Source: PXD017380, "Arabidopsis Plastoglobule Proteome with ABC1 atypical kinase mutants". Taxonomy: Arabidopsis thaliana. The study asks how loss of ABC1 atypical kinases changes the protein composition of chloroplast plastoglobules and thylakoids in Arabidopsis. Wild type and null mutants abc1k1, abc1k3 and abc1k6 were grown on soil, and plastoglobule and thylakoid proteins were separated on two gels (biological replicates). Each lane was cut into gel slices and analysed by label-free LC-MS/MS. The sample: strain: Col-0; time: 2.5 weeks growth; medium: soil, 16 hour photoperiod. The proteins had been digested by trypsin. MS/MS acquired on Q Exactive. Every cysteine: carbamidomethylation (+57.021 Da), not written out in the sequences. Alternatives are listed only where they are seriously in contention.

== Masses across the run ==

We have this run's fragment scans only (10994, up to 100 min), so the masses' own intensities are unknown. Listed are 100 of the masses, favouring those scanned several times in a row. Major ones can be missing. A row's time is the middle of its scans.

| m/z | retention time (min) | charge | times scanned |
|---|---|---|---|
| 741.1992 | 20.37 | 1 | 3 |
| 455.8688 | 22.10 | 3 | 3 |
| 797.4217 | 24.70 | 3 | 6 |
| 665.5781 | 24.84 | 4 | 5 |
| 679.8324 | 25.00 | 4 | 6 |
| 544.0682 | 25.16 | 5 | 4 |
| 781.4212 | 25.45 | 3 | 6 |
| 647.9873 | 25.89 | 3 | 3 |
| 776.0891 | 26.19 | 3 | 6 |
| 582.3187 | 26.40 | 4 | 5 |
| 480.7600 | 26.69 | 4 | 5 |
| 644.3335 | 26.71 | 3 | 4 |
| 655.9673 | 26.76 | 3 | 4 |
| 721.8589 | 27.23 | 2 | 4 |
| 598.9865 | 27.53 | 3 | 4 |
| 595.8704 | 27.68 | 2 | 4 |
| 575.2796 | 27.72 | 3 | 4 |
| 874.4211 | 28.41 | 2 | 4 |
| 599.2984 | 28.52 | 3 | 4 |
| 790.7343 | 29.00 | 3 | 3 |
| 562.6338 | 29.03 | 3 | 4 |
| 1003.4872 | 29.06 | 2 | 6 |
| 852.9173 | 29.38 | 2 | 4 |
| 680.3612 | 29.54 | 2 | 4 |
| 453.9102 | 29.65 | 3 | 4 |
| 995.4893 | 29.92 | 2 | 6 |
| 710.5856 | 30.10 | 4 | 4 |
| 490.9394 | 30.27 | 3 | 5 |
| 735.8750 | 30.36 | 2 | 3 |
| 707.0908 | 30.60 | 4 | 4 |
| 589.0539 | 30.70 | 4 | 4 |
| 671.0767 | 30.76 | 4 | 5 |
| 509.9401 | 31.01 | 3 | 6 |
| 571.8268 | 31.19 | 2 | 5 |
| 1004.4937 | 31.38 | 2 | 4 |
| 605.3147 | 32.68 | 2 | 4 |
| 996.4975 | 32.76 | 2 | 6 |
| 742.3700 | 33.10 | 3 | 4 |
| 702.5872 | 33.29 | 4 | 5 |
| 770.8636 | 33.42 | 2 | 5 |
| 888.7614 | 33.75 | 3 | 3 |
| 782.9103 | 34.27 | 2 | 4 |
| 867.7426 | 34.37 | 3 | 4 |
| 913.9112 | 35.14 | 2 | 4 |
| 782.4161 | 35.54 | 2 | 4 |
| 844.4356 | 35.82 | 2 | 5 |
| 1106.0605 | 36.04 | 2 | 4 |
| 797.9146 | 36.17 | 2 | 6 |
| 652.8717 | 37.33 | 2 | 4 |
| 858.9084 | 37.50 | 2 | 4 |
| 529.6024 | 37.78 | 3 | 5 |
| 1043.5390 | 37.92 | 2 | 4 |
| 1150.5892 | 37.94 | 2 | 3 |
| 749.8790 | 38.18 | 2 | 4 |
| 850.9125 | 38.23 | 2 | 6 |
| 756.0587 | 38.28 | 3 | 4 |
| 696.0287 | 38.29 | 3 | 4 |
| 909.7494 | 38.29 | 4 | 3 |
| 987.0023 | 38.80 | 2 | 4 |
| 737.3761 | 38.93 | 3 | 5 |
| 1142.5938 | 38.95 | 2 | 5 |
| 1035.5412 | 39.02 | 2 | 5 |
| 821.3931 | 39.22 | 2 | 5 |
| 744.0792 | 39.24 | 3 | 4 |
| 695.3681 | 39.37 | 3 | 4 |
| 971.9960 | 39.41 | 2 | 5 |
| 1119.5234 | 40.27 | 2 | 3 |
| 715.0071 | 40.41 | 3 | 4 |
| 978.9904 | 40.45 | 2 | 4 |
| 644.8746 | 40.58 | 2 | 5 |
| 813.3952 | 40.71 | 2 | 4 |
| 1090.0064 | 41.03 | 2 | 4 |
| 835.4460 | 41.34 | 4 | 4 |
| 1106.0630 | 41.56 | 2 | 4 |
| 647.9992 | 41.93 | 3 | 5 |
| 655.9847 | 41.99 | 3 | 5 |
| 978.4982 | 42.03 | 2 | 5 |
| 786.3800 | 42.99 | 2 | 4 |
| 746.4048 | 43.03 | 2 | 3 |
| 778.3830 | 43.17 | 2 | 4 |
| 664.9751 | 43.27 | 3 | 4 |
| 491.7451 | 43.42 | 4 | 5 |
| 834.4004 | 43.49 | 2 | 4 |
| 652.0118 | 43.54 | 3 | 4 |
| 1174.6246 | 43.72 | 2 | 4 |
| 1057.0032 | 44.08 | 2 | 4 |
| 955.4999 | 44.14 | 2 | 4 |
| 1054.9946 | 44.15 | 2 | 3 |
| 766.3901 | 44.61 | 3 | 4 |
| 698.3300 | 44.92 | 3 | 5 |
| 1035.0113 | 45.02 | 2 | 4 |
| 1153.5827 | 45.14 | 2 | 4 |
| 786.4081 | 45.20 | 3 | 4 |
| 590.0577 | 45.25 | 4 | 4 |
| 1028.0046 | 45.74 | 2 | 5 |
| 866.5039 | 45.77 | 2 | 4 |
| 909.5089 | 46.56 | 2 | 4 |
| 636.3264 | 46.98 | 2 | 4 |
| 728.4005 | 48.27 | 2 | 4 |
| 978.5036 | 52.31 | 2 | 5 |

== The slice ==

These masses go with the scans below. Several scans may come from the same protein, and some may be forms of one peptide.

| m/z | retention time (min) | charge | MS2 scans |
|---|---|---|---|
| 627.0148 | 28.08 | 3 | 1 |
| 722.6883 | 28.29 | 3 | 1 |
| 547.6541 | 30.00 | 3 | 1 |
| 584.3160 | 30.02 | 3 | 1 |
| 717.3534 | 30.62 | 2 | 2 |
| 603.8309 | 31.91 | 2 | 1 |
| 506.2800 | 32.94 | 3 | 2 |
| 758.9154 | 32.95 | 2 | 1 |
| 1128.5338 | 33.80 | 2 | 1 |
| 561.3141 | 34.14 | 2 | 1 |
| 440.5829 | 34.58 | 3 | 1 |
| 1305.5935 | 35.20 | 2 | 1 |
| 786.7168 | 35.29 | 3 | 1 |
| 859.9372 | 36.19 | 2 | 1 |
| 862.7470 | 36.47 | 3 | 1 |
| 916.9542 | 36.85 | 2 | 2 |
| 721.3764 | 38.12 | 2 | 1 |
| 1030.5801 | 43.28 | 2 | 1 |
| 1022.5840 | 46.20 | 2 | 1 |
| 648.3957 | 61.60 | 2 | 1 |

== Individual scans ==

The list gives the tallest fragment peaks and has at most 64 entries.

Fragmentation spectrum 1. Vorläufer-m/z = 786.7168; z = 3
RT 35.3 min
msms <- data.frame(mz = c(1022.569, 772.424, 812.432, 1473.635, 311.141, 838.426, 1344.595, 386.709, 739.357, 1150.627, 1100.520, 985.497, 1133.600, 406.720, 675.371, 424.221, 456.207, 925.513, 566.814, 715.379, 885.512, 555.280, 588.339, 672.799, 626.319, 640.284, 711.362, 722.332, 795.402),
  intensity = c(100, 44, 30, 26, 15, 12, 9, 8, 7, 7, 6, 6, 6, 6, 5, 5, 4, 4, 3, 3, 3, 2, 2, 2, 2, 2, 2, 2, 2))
Candidate peptides:
#1 AGYPHNVVFDEDEIPSGVDVAK: 0.90
From: Plastocyanin major isoform, chloroplastic (DRT112, P42699)
Matched peaks: [(555.280, "internal PSGVDV"), (588.339, "y6"), (640.284, "b6"), (672.799, "b12^2+"), (675.371, "y7"), (711.362, "a7"), (722.332, "b7-17"), (739.357, "b7"), (772.424, "y8"), (838.426, "b8"), (885.512, "y9"), (985.497, "b9"), (1100.520, "b10"), (1344.595, "b12"), (1473.635, "b13")]

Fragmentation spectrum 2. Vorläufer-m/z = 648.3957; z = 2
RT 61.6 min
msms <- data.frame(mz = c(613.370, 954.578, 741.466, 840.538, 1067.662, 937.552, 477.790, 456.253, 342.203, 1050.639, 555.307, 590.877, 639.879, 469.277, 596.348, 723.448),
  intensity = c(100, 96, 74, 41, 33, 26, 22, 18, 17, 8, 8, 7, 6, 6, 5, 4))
Candidate peptides:
#1 DIINVKPLIDR: 0.90
From: Oxygen-evolving enhancer protein 3-1, chloroplastic (PSBQ1, Q9XFT3)
Matched peaks: [(342.203, "b3"), (456.253, "b4"), (469.277, "y8-17^2+"), (477.790, "y8^2+"), (590.877, "y10^2+"), (596.348, "y5-17"), (613.370, "y5"), (639.879, "prec-17^2+"), (723.448, "y6-18"), (741.466, "y6"), (840.538, "y7"), (937.552, "y8-17"), (954.578, "y8"), (1050.639, "y9-17"), (1067.662, "y9")]

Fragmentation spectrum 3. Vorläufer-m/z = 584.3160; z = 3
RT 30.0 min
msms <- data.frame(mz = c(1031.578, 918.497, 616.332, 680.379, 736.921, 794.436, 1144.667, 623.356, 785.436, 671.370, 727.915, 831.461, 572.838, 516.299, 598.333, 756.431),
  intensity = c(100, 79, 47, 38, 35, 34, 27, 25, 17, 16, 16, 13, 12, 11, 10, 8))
Candidate peptides:
#1 YDLNTIISSKPKDEK: 0.99
From: Oxygen-evolving enhancer protein 3-1, chloroplastic (PSBQ1, Q9XFT3)
Matched peaks: [(516.299, "y9^2+"), (572.838, "y10^2+"), (616.332, "y5"), (623.356, "y11^2+"), (671.370, "y12-18^2+"), (680.379, "y12^2+"), (727.915, "y13-18^2+"), (736.921, "y13^2+"), (785.436, "y14-18^2+"), (794.436, "y14^2+"), (831.461, "y7"), (918.497, "y8"), (1031.578, "y9"), (1144.667, "y10")]

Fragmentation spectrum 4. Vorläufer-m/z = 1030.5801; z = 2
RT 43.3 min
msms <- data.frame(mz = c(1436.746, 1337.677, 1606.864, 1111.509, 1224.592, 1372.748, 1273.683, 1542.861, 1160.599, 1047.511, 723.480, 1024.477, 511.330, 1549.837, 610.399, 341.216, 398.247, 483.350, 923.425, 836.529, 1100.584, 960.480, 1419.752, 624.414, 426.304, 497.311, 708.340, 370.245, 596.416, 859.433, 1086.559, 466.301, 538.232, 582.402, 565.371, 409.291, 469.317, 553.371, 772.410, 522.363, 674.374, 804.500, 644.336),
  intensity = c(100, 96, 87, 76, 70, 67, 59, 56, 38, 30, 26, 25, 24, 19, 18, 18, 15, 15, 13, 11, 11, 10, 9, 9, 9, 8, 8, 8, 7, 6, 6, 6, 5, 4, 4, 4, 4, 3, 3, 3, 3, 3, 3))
Candidate peptides:
#1 ILGGIGIVILSTSQGIM(ox)TDR: 0.99
From: Small ribosomal subunit protein uS8c (rps8, P56801)
Matched peaks: [(341.216, "b4"), (511.330, "b6"), (538.232, "y4"), (596.416, "a7"), (624.414, "b7"), (644.336, "y6-64"), (708.340, "y6"), (723.480, "b8"), (859.433, "y8-64"), (923.425, "y8"), (960.480, "y9-64"), (1024.477, "y9"), (1047.511, "y10-64"), (1111.509, "y10"), (1160.599, "y11-64"), (1224.592, "y11"), (1273.683, "y12-64"), (1337.677, "y12"), (1372.748, "y13-64"), (1436.746, "y13"), (1542.861, "y15-64"), (1549.837, "y14"), (1606.864, "y15")]

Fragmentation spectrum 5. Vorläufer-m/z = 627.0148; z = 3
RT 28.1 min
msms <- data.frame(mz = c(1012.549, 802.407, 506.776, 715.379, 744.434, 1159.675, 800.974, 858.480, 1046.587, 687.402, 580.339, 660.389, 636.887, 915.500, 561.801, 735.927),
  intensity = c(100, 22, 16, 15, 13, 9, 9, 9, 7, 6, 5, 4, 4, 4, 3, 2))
Relative to scan 3, this peptide measures about 128.10 Da heavier. Shifted by that mass, divided by the ion's charge: that scan's y5 to 744.434 (y6 here), y8 to 1046.587 (y9 here), y9 to 1159.675 (y10 here), y9^2+ to 580.339 (y10^2+ here), y10^2+ to 636.887 (y11^2+ here).
Candidate peptides:
#1 YDLNTIISSKPKDEKK: 0.90
From: Oxygen-evolving enhancer protein 3-1, chloroplastic (PSBQ1, Q9XFT3)
Matched peaks: [(580.339, "y10^2+"), (636.887, "y11^2+"), (687.402, "y12^2+"), (744.434, "y6"), (800.974, "y14^2+"), (858.480, "y15^2+"), (1046.587, "y9"), (1159.675, "y10")]

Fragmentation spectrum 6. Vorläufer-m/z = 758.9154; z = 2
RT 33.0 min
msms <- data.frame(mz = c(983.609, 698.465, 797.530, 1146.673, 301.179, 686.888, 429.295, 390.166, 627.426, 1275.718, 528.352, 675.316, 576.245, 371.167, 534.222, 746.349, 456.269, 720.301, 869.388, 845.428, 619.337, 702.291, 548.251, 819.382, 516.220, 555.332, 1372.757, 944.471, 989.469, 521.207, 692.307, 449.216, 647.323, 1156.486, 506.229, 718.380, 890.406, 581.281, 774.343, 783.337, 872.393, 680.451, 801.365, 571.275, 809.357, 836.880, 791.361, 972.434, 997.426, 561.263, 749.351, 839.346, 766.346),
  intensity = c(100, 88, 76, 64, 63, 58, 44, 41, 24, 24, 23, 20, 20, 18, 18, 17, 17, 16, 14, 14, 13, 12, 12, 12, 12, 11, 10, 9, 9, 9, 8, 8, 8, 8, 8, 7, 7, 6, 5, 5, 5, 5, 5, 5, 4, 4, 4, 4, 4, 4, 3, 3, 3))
Candidate peptides:
#1 GSPEYWVAVVKPGK: 0.99
From: Large ribosomal subunit protein uL16c (rpl16, P56793)
Matched peaks: [(390.166, "internal PEY"), (506.229, "a5"), (528.352, "y5"), (534.222, "b5"), (576.245, "internal PEYW"), (627.426, "y6"), (675.316, "internal PEYWV"), (686.888, "y12^2+"), (692.307, "a6"), (698.465, "y7"), (702.291, "b6-18"), (720.301, "b6"), (797.530, "y8"), (801.365, "b7-18"), (819.382, "b7"), (872.393, "b8-18"), (890.406, "b8"), (983.609, "y9"), (989.469, "b9"), (1146.673, "y10"), (1275.718, "y11"), (1372.757, "y12")]

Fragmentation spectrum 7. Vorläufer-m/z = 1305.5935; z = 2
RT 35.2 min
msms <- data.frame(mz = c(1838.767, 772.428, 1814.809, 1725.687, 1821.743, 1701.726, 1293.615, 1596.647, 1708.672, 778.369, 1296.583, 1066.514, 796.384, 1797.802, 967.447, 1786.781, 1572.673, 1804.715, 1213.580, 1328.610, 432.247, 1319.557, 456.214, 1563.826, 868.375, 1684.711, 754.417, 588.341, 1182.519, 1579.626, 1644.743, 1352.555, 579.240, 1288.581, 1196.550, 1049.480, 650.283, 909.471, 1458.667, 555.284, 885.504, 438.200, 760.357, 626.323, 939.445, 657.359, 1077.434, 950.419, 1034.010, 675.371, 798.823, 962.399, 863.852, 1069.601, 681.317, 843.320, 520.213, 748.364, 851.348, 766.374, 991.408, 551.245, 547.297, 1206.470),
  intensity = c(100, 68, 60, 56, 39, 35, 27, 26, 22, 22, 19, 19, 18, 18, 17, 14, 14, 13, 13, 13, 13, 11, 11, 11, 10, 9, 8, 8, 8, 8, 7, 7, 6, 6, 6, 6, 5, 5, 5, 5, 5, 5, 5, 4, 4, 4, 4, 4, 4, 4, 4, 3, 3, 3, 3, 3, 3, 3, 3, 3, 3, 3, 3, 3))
Against scan 1, this peptide measures about 252.04 Da heavier. Recurring here: that scan's y6, y7, y8 and y9. Moved by the same mass, divided by the ion's charge: scan 1's b12 to 1596.647 (b14 here), b12^2+ to 798.823 (b14^2+ here), b13 to 1725.687 (b15 here).
Candidate peptides:
#1 NNAGYPHNVVFDEDEIPSGVDVAK with an aluminium ion in place of three protons (+23.958 Da) (unlocalised): 0.90
From: Plastocyanin major isoform, chloroplastic (DRT112, P42699)
Matched peaks: [(432.247, "y4"), (456.214, "internal PSGVD"), (520.213, "b5"), (555.284, "internal PSGVDV"), (588.341, "y6"), (657.359, "y7-18"), (675.371, "y7"), (754.417, "y8-18"), (772.428, "y8"), (798.823, "b14^2+"), (851.348, "b8-17"), (868.375, "b8"), (885.504, "y9"), (939.445, "a9"), (950.419, "b9-17"), (967.447, "b9"), (1049.480, "b10-17"), (1066.514, "b10"), (1196.550, "b11-17"), (1213.580, "b11"), (1296.583, "prec-18^2+"), (1328.610, "b12"), (1579.626, "b14-17"), (1596.647, "b14"), (1708.672, "b15-17"), (1725.687, "b15"), (1821.743, "b16-17"), (1838.767, "b16")]

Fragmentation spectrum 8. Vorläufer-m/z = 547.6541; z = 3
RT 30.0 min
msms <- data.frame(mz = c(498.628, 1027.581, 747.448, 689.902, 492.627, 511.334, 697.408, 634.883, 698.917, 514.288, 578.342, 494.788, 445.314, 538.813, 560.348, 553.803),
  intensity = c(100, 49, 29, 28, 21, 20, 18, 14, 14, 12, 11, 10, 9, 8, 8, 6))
Candidate peptides:
#1 FPQLKPQEIDGIKK: 0.99
From: Profilin-1 (PRF1, Q42449)
Matched peaks: [(445.314, "y4"), (498.628, "y13^3+"), (514.288, "y9^2+"), (560.348, "y5"), (578.342, "y10^2+"), (634.883, "y11^2+"), (689.902, "y12-18^2+"), (698.917, "y12^2+"), (747.448, "y13^2+"), (1027.581, "y9")]

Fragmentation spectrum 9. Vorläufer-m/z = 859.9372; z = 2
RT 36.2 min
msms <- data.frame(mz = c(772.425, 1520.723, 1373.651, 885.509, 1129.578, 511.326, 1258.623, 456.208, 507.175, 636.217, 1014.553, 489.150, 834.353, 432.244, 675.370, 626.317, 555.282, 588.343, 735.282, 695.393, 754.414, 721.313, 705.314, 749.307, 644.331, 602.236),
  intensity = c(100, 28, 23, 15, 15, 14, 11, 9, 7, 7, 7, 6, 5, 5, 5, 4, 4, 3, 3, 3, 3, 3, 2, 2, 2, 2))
Against scan 1, this peptide measures about 639.27 Da lighter. Shared peaks include that scan's y6, y7, y8 and y9. Shifted by that mass: that scan's b12 to 705.314 (b6 here), b13 to 834.353 (b7 here).
Candidate peptides:
#1 VVFDEDEIPSGVDVAK: 0.90
From: Plastocyanin major isoform, chloroplastic (DRT112, P42699)
Matched peaks: [(432.244, "y4"), (489.150, "internal DEDE"), (507.175, "internal FDED"), (555.282, "internal PSGVDV"), (588.343, "y6"), (675.370, "y7"), (705.314, "b6"), (754.414, "y8-18"), (772.425, "y8"), (834.353, "b7"), (885.509, "y9"), (1014.553, "y10"), (1129.578, "y11"), (1258.623, "y12"), (1373.651, "y13"), (1520.723, "y14")]

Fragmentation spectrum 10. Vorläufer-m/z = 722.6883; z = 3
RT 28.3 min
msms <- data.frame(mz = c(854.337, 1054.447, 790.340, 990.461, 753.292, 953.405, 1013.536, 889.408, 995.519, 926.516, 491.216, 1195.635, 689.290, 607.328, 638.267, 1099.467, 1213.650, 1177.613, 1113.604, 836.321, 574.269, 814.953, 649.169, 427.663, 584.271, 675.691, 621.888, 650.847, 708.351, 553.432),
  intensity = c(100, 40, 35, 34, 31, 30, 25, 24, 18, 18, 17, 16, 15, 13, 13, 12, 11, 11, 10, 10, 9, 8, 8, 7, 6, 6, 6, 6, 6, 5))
Candidate peptides:
#1 IKEQLNAESVTVTDM(ox)SGDGR: 0.90
From: Protein BOLA4, chloroplastic/mitochondrial (BOLA4, Q9LF68)
Matched peaks: [(427.663, "y8^2+"), (491.216, "y5"), (607.328, "b11^2+"), (638.267, "y6"), (689.290, "y7-64"), (753.292, "y7"), (790.340, "y8-64"), (836.321, "y8-18"), (854.337, "y8"), (889.408, "y17-18^2+"), (926.516, "b8"), (953.405, "y9"), (990.461, "y10-64"), (995.519, "b9-18"), (1013.536, "b9"), (1054.447, "y10"), (1195.635, "b11-18"), (1213.650, "b11")]

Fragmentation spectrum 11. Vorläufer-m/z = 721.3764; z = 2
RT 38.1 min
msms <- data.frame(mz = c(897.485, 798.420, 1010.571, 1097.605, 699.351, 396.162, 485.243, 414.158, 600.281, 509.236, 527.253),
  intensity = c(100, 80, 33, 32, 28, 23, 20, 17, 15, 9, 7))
Candidate peptides:
#1 ETNSLVVVDFYR: 0.99
From: Thioredoxin-like 4, chloroplastic (At1g07700, Q9C5C5)
Matched peaks: [(527.253, "b5-18"), (600.281, "y4"), (699.351, "y5"), (798.420, "y6"), (897.485, "y7"), (1010.571, "y8"), (1097.605, "y9")]

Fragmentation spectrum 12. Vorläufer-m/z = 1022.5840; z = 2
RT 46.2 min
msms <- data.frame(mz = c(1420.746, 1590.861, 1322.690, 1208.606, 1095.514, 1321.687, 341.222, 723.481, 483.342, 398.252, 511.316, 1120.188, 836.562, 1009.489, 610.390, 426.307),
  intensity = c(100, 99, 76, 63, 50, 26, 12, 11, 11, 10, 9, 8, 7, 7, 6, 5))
Compared with scan 4, the neutral mass is about 15.99 Da lighter. Recurring here: that scan's b4 and b8. Moved by the same mass: scan 4's y10 to 1095.514, y11 to 1208.606, y12 to 1321.687, y13 to 1420.746, y15 to 1590.861.
Candidate peptides:
#1 ILGGIGIVILSTSQGIMTDR: 0.90
From: Small ribosomal subunit protein uS8c (rps8, P56801)
Matched peaks: [(341.222, "b4"), (511.316, "b6"), (723.481, "b8"), (836.562, "b9"), (1095.514, "y10"), (1208.606, "y11"), (1321.687, "y12"), (1420.746, "y13"), (1590.861, "y15")]

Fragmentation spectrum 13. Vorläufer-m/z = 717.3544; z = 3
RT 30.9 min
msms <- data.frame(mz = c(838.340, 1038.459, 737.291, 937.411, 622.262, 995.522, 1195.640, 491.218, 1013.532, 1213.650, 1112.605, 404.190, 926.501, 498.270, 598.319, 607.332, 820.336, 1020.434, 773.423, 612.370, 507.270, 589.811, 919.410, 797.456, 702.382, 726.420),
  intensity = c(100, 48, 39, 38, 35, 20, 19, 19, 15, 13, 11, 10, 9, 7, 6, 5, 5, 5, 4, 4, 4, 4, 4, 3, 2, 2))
Against scan 10, this peptide measures about 16.00 Da lighter. The peaks in common include that scan's b8, b9, b11, b11^2+ and y5. Moved by the same mass: that scan's y6 to 622.262, y7 to 737.291, y8 to 838.340, y9 to 937.411, y10 to 1038.459.
Candidate peptides:
#1 IKEQLNAESVTVTDMSGDGR: 0.99
From: Protein BOLA4, chloroplastic/mitochondrial (BOLA4, Q9LF68)
Matched peaks: [(404.190, "y4"), (491.218, "y5"), (498.270, "b9-18^2+"), (507.270, "b9^2+"), (598.319, "b11-18^2+"), (607.332, "b11^2+"), (612.370, "b5"), (622.262, "y6"), (726.420, "b6"), (737.291, "y7"), (797.456, "b7"), (820.336, "y8-18"), (838.340, "y8"), (919.410, "y9-18"), (926.501, "b8"), (937.411, "y9"), (995.522, "b9-18"), (1013.532, "b9"), (1038.459, "y10"), (1112.605, "b10"), (1195.640, "b11-18"), (1213.650, "b11")]

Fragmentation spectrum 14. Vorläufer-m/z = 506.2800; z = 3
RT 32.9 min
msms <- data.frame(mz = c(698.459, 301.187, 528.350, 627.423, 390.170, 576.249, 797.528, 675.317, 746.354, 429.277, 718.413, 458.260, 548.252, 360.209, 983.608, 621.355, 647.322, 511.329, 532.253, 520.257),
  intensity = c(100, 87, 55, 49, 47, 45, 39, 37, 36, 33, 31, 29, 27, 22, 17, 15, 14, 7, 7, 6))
The same neutral mass as scan 6, in a different charge state and at about the same time. The peaks in common include scan 6's y5, y6, y7, y8 and y9.
Candidate peptides:
#1 GSPEYWVAVVKPGK: 0.99
From: Large ribosomal subunit protein uL16c (rpl16, P56793)
Matched peaks: [(301.187, "y3"), (390.170, "internal PEY"), (458.260, "y12^3+"), (511.329, "y5-17"), (520.257, "internal YWVA"), (528.350, "y5"), (576.249, "internal PEYW"), (627.423, "y6"), (675.317, "internal PEYWV"), (698.459, "y7"), (746.354, "internal PEYWVA"), (797.528, "y8"), (983.608, "y9")]

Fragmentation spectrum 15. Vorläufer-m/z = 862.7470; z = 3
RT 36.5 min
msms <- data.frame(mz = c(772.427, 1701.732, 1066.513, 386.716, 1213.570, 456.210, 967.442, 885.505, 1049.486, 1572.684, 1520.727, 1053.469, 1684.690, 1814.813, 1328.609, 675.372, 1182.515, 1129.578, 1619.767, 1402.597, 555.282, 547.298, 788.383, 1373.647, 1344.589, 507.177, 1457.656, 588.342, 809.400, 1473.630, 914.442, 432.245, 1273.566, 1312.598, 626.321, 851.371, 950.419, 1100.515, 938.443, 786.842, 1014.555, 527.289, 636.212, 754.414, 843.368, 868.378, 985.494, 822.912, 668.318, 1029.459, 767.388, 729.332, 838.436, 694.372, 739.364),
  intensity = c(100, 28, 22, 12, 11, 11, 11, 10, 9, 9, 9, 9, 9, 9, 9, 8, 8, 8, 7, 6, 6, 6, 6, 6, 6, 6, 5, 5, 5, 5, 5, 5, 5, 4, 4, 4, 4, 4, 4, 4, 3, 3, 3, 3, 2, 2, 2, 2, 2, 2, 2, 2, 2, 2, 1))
Relative to scan 7, this peptide measures about 23.95 Da lighter. Shared peaks include scan 7's b10, b11, b12, y4, y6, y7, y8 and y9. Shifted by that mass, divided by the ion's charge: scan 7's b14 to 1572.684, b14^2+ to 786.842, b15 to 1701.732, b16 to 1814.813.
Candidate peptides:
#1 NNAGYPHNVVFDEDEIPSGVDVAK: 0.99
From: Plastocyanin major isoform, chloroplastic (DRT112, P42699)
Matched peaks: [(386.716, "y8^2+"), (432.245, "y4"), (456.210, "internal PSGVD"), (507.177, "internal FDED"), (555.282, "internal PSGVDV"), (588.342, "y6"), (675.372, "y7"), (694.372, "internal PHNVVF"), (729.332, "b13^2+"), (754.414, "y8-18"), (772.427, "y8"), (786.842, "b14^2+"), (851.371, "b15^2+"), (868.378, "b8"), (885.505, "y9"), (950.419, "b9-17"), (967.442, "b9"), (985.494, "y18^2+"), (1014.555, "y10"), (1049.486, "b10-17"), (1066.513, "b10"), (1129.578, "y11"), (1213.570, "b11"), (1328.609, "b12"), (1373.647, "y13"), (1457.656, "b13"), (1520.727, "y14"), (1572.684, "b14"), (1619.767, "y15"), (1684.690, "b15-17"), (1701.732, "b15"), (1814.813, "b16")]

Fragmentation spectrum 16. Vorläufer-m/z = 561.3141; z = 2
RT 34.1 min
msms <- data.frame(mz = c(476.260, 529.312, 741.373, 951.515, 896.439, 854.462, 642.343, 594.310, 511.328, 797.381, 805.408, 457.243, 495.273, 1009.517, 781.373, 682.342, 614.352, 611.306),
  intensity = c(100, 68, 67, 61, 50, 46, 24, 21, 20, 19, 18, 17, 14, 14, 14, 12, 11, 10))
Candidate peptides:
#1 AVPLFHFYK: 0.99
From: Thioredoxin-like 4, chloroplastic (At1g07700, Q9C5C5)
Matched peaks: [(457.243, "y3"), (476.260, "y7^2+"), (495.273, "internal PLFH"), (594.310, "y4"), (642.343, "internal PLFHF"), (741.373, "y5"), (805.408, "internal PLFHFY"), (854.462, "y6"), (951.515, "y7")]

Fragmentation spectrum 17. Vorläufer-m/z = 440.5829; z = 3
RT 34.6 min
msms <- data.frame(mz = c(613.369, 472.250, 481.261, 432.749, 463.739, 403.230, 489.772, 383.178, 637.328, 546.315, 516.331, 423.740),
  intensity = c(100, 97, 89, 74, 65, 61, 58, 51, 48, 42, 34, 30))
Candidate peptides:
#1 DIINVKPLIDR with an aluminium ion in place of three protons (+23.958 Da); the site is not settled: 0.40
From: Oxygen-evolving enhancer protein 3-1, chloroplastic (PSBQ1, Q9XFT3), if the peptide is right
Matched peaks: [(423.740, "y7-18^2+"), (432.749, "y7^2+"), (481.261, "y8-17^2+"), (489.772, "y8^2+"), (546.315, "y9^2+"), (637.328, "y5")]

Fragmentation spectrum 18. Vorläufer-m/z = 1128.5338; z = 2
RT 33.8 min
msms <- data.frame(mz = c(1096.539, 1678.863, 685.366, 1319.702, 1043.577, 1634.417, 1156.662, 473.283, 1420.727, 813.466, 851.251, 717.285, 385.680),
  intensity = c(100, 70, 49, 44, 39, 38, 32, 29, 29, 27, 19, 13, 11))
Candidate peptides:
#1 SM(ox)EDVEETYIMVKPDGIQR: 0.90
From: Nucleoside diphosphate kinase II, chloroplastic (NDPK2, O64903)
Matched peaks: [(473.283, "y4"), (685.366, "y6"), (813.466, "y7"), (1043.577, "y9"), (1096.539, "prec-64^2+"), (1156.662, "y10"), (1678.863, "y14")]

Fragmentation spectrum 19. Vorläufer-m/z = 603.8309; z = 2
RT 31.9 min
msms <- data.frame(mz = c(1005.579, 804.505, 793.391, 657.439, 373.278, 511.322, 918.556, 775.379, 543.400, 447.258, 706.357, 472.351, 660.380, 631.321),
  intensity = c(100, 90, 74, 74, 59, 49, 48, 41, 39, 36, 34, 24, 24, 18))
Candidate peptides:
#1 SNSNFNAVILK: 0.99
From: Large ribosomal subunit protein eL18x (RPL18C, Q940B0)
Matched peaks: [(373.278, "y3"), (472.351, "y4"), (543.400, "y5"), (657.439, "y6"), (804.505, "y7"), (918.556, "y8"), (1005.579, "y9")]

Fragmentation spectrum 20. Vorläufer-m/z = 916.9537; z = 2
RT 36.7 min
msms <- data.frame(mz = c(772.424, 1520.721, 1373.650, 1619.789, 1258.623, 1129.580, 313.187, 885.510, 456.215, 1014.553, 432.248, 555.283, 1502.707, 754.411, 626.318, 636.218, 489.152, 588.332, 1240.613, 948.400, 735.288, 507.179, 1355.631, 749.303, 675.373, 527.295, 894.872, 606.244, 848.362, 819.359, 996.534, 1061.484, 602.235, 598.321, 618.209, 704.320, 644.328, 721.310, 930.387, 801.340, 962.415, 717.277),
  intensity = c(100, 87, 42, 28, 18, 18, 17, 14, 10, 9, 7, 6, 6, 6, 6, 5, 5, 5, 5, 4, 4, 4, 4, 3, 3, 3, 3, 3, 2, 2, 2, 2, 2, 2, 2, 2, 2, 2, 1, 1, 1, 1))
Compared with scan 9, the neutral mass is about 114.03 Da heavier. Recurring here: scan 9's y7, y8, y9, y10, y11, y12, y13 and y14. Shifted by that mass: scan 9's b6 to 819.359 (b7 here), b7 to 948.400 (b8 here).
Candidate peptides:
#1 NVVFDEDEIPSGVDVAK: 0.99
From: Plastocyanin major isoform, chloroplastic (DRT112, P42699)
Matched peaks: [(313.187, "b3"), (432.248, "y4"), (489.152, "internal DEDE"), (555.283, "internal PSGVDV"), (675.373, "y7"), (754.411, "y8-18"), (772.424, "y8"), (801.340, "b7-18"), (819.359, "b7"), (885.510, "y9"), (930.387, "b8-18"), (948.400, "b8"), (996.534, "y10-18"), (1014.553, "y10"), (1061.484, "b9"), (1129.580, "y11"), (1240.613, "y12-18"), (1258.623, "y12"), (1355.631, "y13-18"), (1373.650, "y13"), (1502.707, "y14-18"), (1520.721, "y14"), (1619.789, "y15")]

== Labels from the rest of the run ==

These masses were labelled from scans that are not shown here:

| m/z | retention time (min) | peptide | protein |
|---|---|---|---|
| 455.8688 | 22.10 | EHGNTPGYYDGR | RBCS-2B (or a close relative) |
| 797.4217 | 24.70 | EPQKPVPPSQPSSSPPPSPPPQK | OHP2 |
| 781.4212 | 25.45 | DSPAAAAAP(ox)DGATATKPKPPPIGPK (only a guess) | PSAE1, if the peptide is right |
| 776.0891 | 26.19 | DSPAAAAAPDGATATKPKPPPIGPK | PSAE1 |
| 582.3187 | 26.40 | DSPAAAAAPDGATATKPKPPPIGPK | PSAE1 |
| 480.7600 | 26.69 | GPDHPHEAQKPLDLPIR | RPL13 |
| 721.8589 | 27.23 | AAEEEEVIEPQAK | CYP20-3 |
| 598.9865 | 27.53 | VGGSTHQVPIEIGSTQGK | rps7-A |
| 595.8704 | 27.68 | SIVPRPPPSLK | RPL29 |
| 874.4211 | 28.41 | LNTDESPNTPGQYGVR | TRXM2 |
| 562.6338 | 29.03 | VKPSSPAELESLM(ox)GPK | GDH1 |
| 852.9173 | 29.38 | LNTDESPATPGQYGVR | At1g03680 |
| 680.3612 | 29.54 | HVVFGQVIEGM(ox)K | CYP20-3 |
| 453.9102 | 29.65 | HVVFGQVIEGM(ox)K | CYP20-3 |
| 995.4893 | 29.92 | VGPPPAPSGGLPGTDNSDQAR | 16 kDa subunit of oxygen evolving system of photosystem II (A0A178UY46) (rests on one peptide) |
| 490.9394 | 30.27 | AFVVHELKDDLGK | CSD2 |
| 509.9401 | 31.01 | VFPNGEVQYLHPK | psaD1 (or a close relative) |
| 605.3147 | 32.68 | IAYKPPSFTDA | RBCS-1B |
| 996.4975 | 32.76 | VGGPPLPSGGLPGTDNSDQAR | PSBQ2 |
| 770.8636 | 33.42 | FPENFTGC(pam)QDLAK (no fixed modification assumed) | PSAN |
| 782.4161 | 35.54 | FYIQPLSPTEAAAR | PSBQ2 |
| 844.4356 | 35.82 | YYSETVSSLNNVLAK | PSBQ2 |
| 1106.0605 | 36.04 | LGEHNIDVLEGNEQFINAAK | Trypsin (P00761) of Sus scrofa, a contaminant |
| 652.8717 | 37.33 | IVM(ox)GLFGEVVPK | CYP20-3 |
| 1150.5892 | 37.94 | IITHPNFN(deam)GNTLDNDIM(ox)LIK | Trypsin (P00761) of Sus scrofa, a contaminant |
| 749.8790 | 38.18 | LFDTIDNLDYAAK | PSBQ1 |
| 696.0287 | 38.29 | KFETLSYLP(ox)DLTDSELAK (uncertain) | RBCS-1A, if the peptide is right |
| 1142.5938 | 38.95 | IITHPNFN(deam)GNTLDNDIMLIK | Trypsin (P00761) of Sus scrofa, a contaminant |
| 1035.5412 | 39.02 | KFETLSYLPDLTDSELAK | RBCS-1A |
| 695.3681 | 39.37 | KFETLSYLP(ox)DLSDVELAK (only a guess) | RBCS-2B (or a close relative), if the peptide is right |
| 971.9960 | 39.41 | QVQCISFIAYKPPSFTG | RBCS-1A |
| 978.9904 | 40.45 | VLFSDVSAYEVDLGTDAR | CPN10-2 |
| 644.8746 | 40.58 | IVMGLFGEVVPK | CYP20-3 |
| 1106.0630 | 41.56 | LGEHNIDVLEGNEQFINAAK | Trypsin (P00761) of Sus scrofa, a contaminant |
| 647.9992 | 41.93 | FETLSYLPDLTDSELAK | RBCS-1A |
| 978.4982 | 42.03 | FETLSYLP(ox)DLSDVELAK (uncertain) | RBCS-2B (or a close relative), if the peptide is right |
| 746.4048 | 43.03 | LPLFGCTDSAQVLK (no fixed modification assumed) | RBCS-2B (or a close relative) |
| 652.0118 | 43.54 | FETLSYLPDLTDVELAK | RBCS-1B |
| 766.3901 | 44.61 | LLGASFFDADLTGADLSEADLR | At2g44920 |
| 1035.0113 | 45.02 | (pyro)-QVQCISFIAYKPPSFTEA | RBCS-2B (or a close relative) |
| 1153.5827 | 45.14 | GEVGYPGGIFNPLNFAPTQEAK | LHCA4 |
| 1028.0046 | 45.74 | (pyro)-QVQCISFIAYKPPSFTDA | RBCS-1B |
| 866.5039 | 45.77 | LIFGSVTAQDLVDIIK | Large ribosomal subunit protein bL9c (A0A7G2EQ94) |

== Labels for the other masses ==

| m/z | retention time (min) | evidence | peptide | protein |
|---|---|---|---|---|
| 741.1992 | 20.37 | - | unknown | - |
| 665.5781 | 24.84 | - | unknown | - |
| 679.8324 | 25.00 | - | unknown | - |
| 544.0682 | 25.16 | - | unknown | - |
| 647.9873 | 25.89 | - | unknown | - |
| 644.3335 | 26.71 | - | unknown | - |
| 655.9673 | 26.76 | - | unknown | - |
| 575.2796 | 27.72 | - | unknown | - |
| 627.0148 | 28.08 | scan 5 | YDLNTIISSKPKDEKK | PSBQ1 |
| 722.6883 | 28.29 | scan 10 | IKEQLNAESVTVTDM(ox)SGDGR | BOLA4 |
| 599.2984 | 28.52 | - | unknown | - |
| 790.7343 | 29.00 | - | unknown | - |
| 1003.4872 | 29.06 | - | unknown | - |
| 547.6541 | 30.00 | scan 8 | FPQLKPQEIDGIKK | PRF1 |
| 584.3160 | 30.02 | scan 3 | YDLNTIISSKPKDEK | PSBQ1 |
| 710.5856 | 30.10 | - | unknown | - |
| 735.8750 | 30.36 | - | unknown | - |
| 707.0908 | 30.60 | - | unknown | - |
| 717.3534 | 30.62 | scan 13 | IKEQLNAESVTVTDMSGDGR | BOLA4 |
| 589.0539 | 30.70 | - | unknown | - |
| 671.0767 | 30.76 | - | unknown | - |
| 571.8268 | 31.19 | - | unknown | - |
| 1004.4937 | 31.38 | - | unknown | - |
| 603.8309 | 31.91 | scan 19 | SNSNFNAVILK | RPL18C |
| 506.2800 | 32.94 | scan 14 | GSPEYWVAVVKPGK | rpl16 |
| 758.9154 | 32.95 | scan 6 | GSPEYWVAVVKPGK | rpl16 |
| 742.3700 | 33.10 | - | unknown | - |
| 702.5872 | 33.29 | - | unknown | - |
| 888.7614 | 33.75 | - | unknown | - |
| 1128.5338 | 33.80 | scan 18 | SM(ox)EDVEETYIMVKPDGIQR | NDPK2 |
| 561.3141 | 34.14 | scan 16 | AVPLFHFYK | At1g07700 |
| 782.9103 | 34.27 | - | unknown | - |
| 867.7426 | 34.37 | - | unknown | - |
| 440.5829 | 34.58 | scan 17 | DIINVKPLIDR and an aluminium ion in place of three protons (+23.958 Da), position not fixed by the fragments (only a guess) | PSBQ1, if the peptide is right |
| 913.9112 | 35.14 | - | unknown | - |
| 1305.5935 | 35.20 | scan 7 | NNAGYPHNVVFDEDEIPSGVDVAK plus an aluminium ion in place of three protons (+23.958 Da), site not determined | DRT112 |
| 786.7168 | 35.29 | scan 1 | AGYPHNVVFDEDEIPSGVDVAK | DRT112 |
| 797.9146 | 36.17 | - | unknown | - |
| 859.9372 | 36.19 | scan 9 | VVFDEDEIPSGVDVAK | DRT112 |
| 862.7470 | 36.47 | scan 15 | NNAGYPHNVVFDEDEIPSGVDVAK | DRT112 |
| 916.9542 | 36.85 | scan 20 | NVVFDEDEIPSGVDVAK | DRT112 |
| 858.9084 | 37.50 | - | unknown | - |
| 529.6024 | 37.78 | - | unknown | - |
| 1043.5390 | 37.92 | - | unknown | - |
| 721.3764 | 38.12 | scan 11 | ETNSLVVVDFYR | At1g07700 |
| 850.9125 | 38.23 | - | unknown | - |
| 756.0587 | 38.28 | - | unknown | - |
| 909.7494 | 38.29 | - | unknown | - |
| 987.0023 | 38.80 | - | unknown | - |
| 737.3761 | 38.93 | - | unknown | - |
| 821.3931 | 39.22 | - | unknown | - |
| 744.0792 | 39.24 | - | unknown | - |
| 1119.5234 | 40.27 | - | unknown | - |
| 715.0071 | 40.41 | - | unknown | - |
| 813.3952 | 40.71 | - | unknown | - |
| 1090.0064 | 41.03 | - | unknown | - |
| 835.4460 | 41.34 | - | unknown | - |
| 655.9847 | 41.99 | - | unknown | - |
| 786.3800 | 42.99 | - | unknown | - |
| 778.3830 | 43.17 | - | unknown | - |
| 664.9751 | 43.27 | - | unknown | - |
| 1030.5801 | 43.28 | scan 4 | ILGGIGIVILSTSQGIM(ox)TDR | rps8 |
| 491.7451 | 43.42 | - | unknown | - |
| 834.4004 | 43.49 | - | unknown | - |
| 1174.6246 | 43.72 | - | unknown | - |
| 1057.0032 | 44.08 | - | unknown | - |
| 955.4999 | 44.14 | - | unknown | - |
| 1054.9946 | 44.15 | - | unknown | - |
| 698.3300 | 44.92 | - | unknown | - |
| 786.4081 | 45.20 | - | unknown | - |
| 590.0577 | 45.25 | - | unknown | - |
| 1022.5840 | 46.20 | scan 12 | ILGGIGIVILSTSQGIMTDR | rps8 |
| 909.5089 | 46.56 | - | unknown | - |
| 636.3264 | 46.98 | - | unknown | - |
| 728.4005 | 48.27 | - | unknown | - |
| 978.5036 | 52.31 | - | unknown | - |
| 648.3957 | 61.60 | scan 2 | DIINVKPLIDR | PSBQ1 |

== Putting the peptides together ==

- Scans 1, 7, 9, 15 and 20: 4 peptides of Plastocyanin major isoform, chloroplastic (DRT112, P42699). These scans cover residues 99-122 of its 167 residues.
- Scans 2, 3 and 5: 3 peptides of Oxygen-evolving enhancer protein 3-1, chloroplastic (PSBQ1, Q9XFT3). These scans cover residues 133-143 and 162-177 of its 224 residues. Scan 17 may belong here too.
- Scans 11 and 16: 2 peptides of Thioredoxin-like 4, chloroplastic (At1g07700, Q9C5C5). These scans cover residues 105-116 and 168-176 of its 204 residues.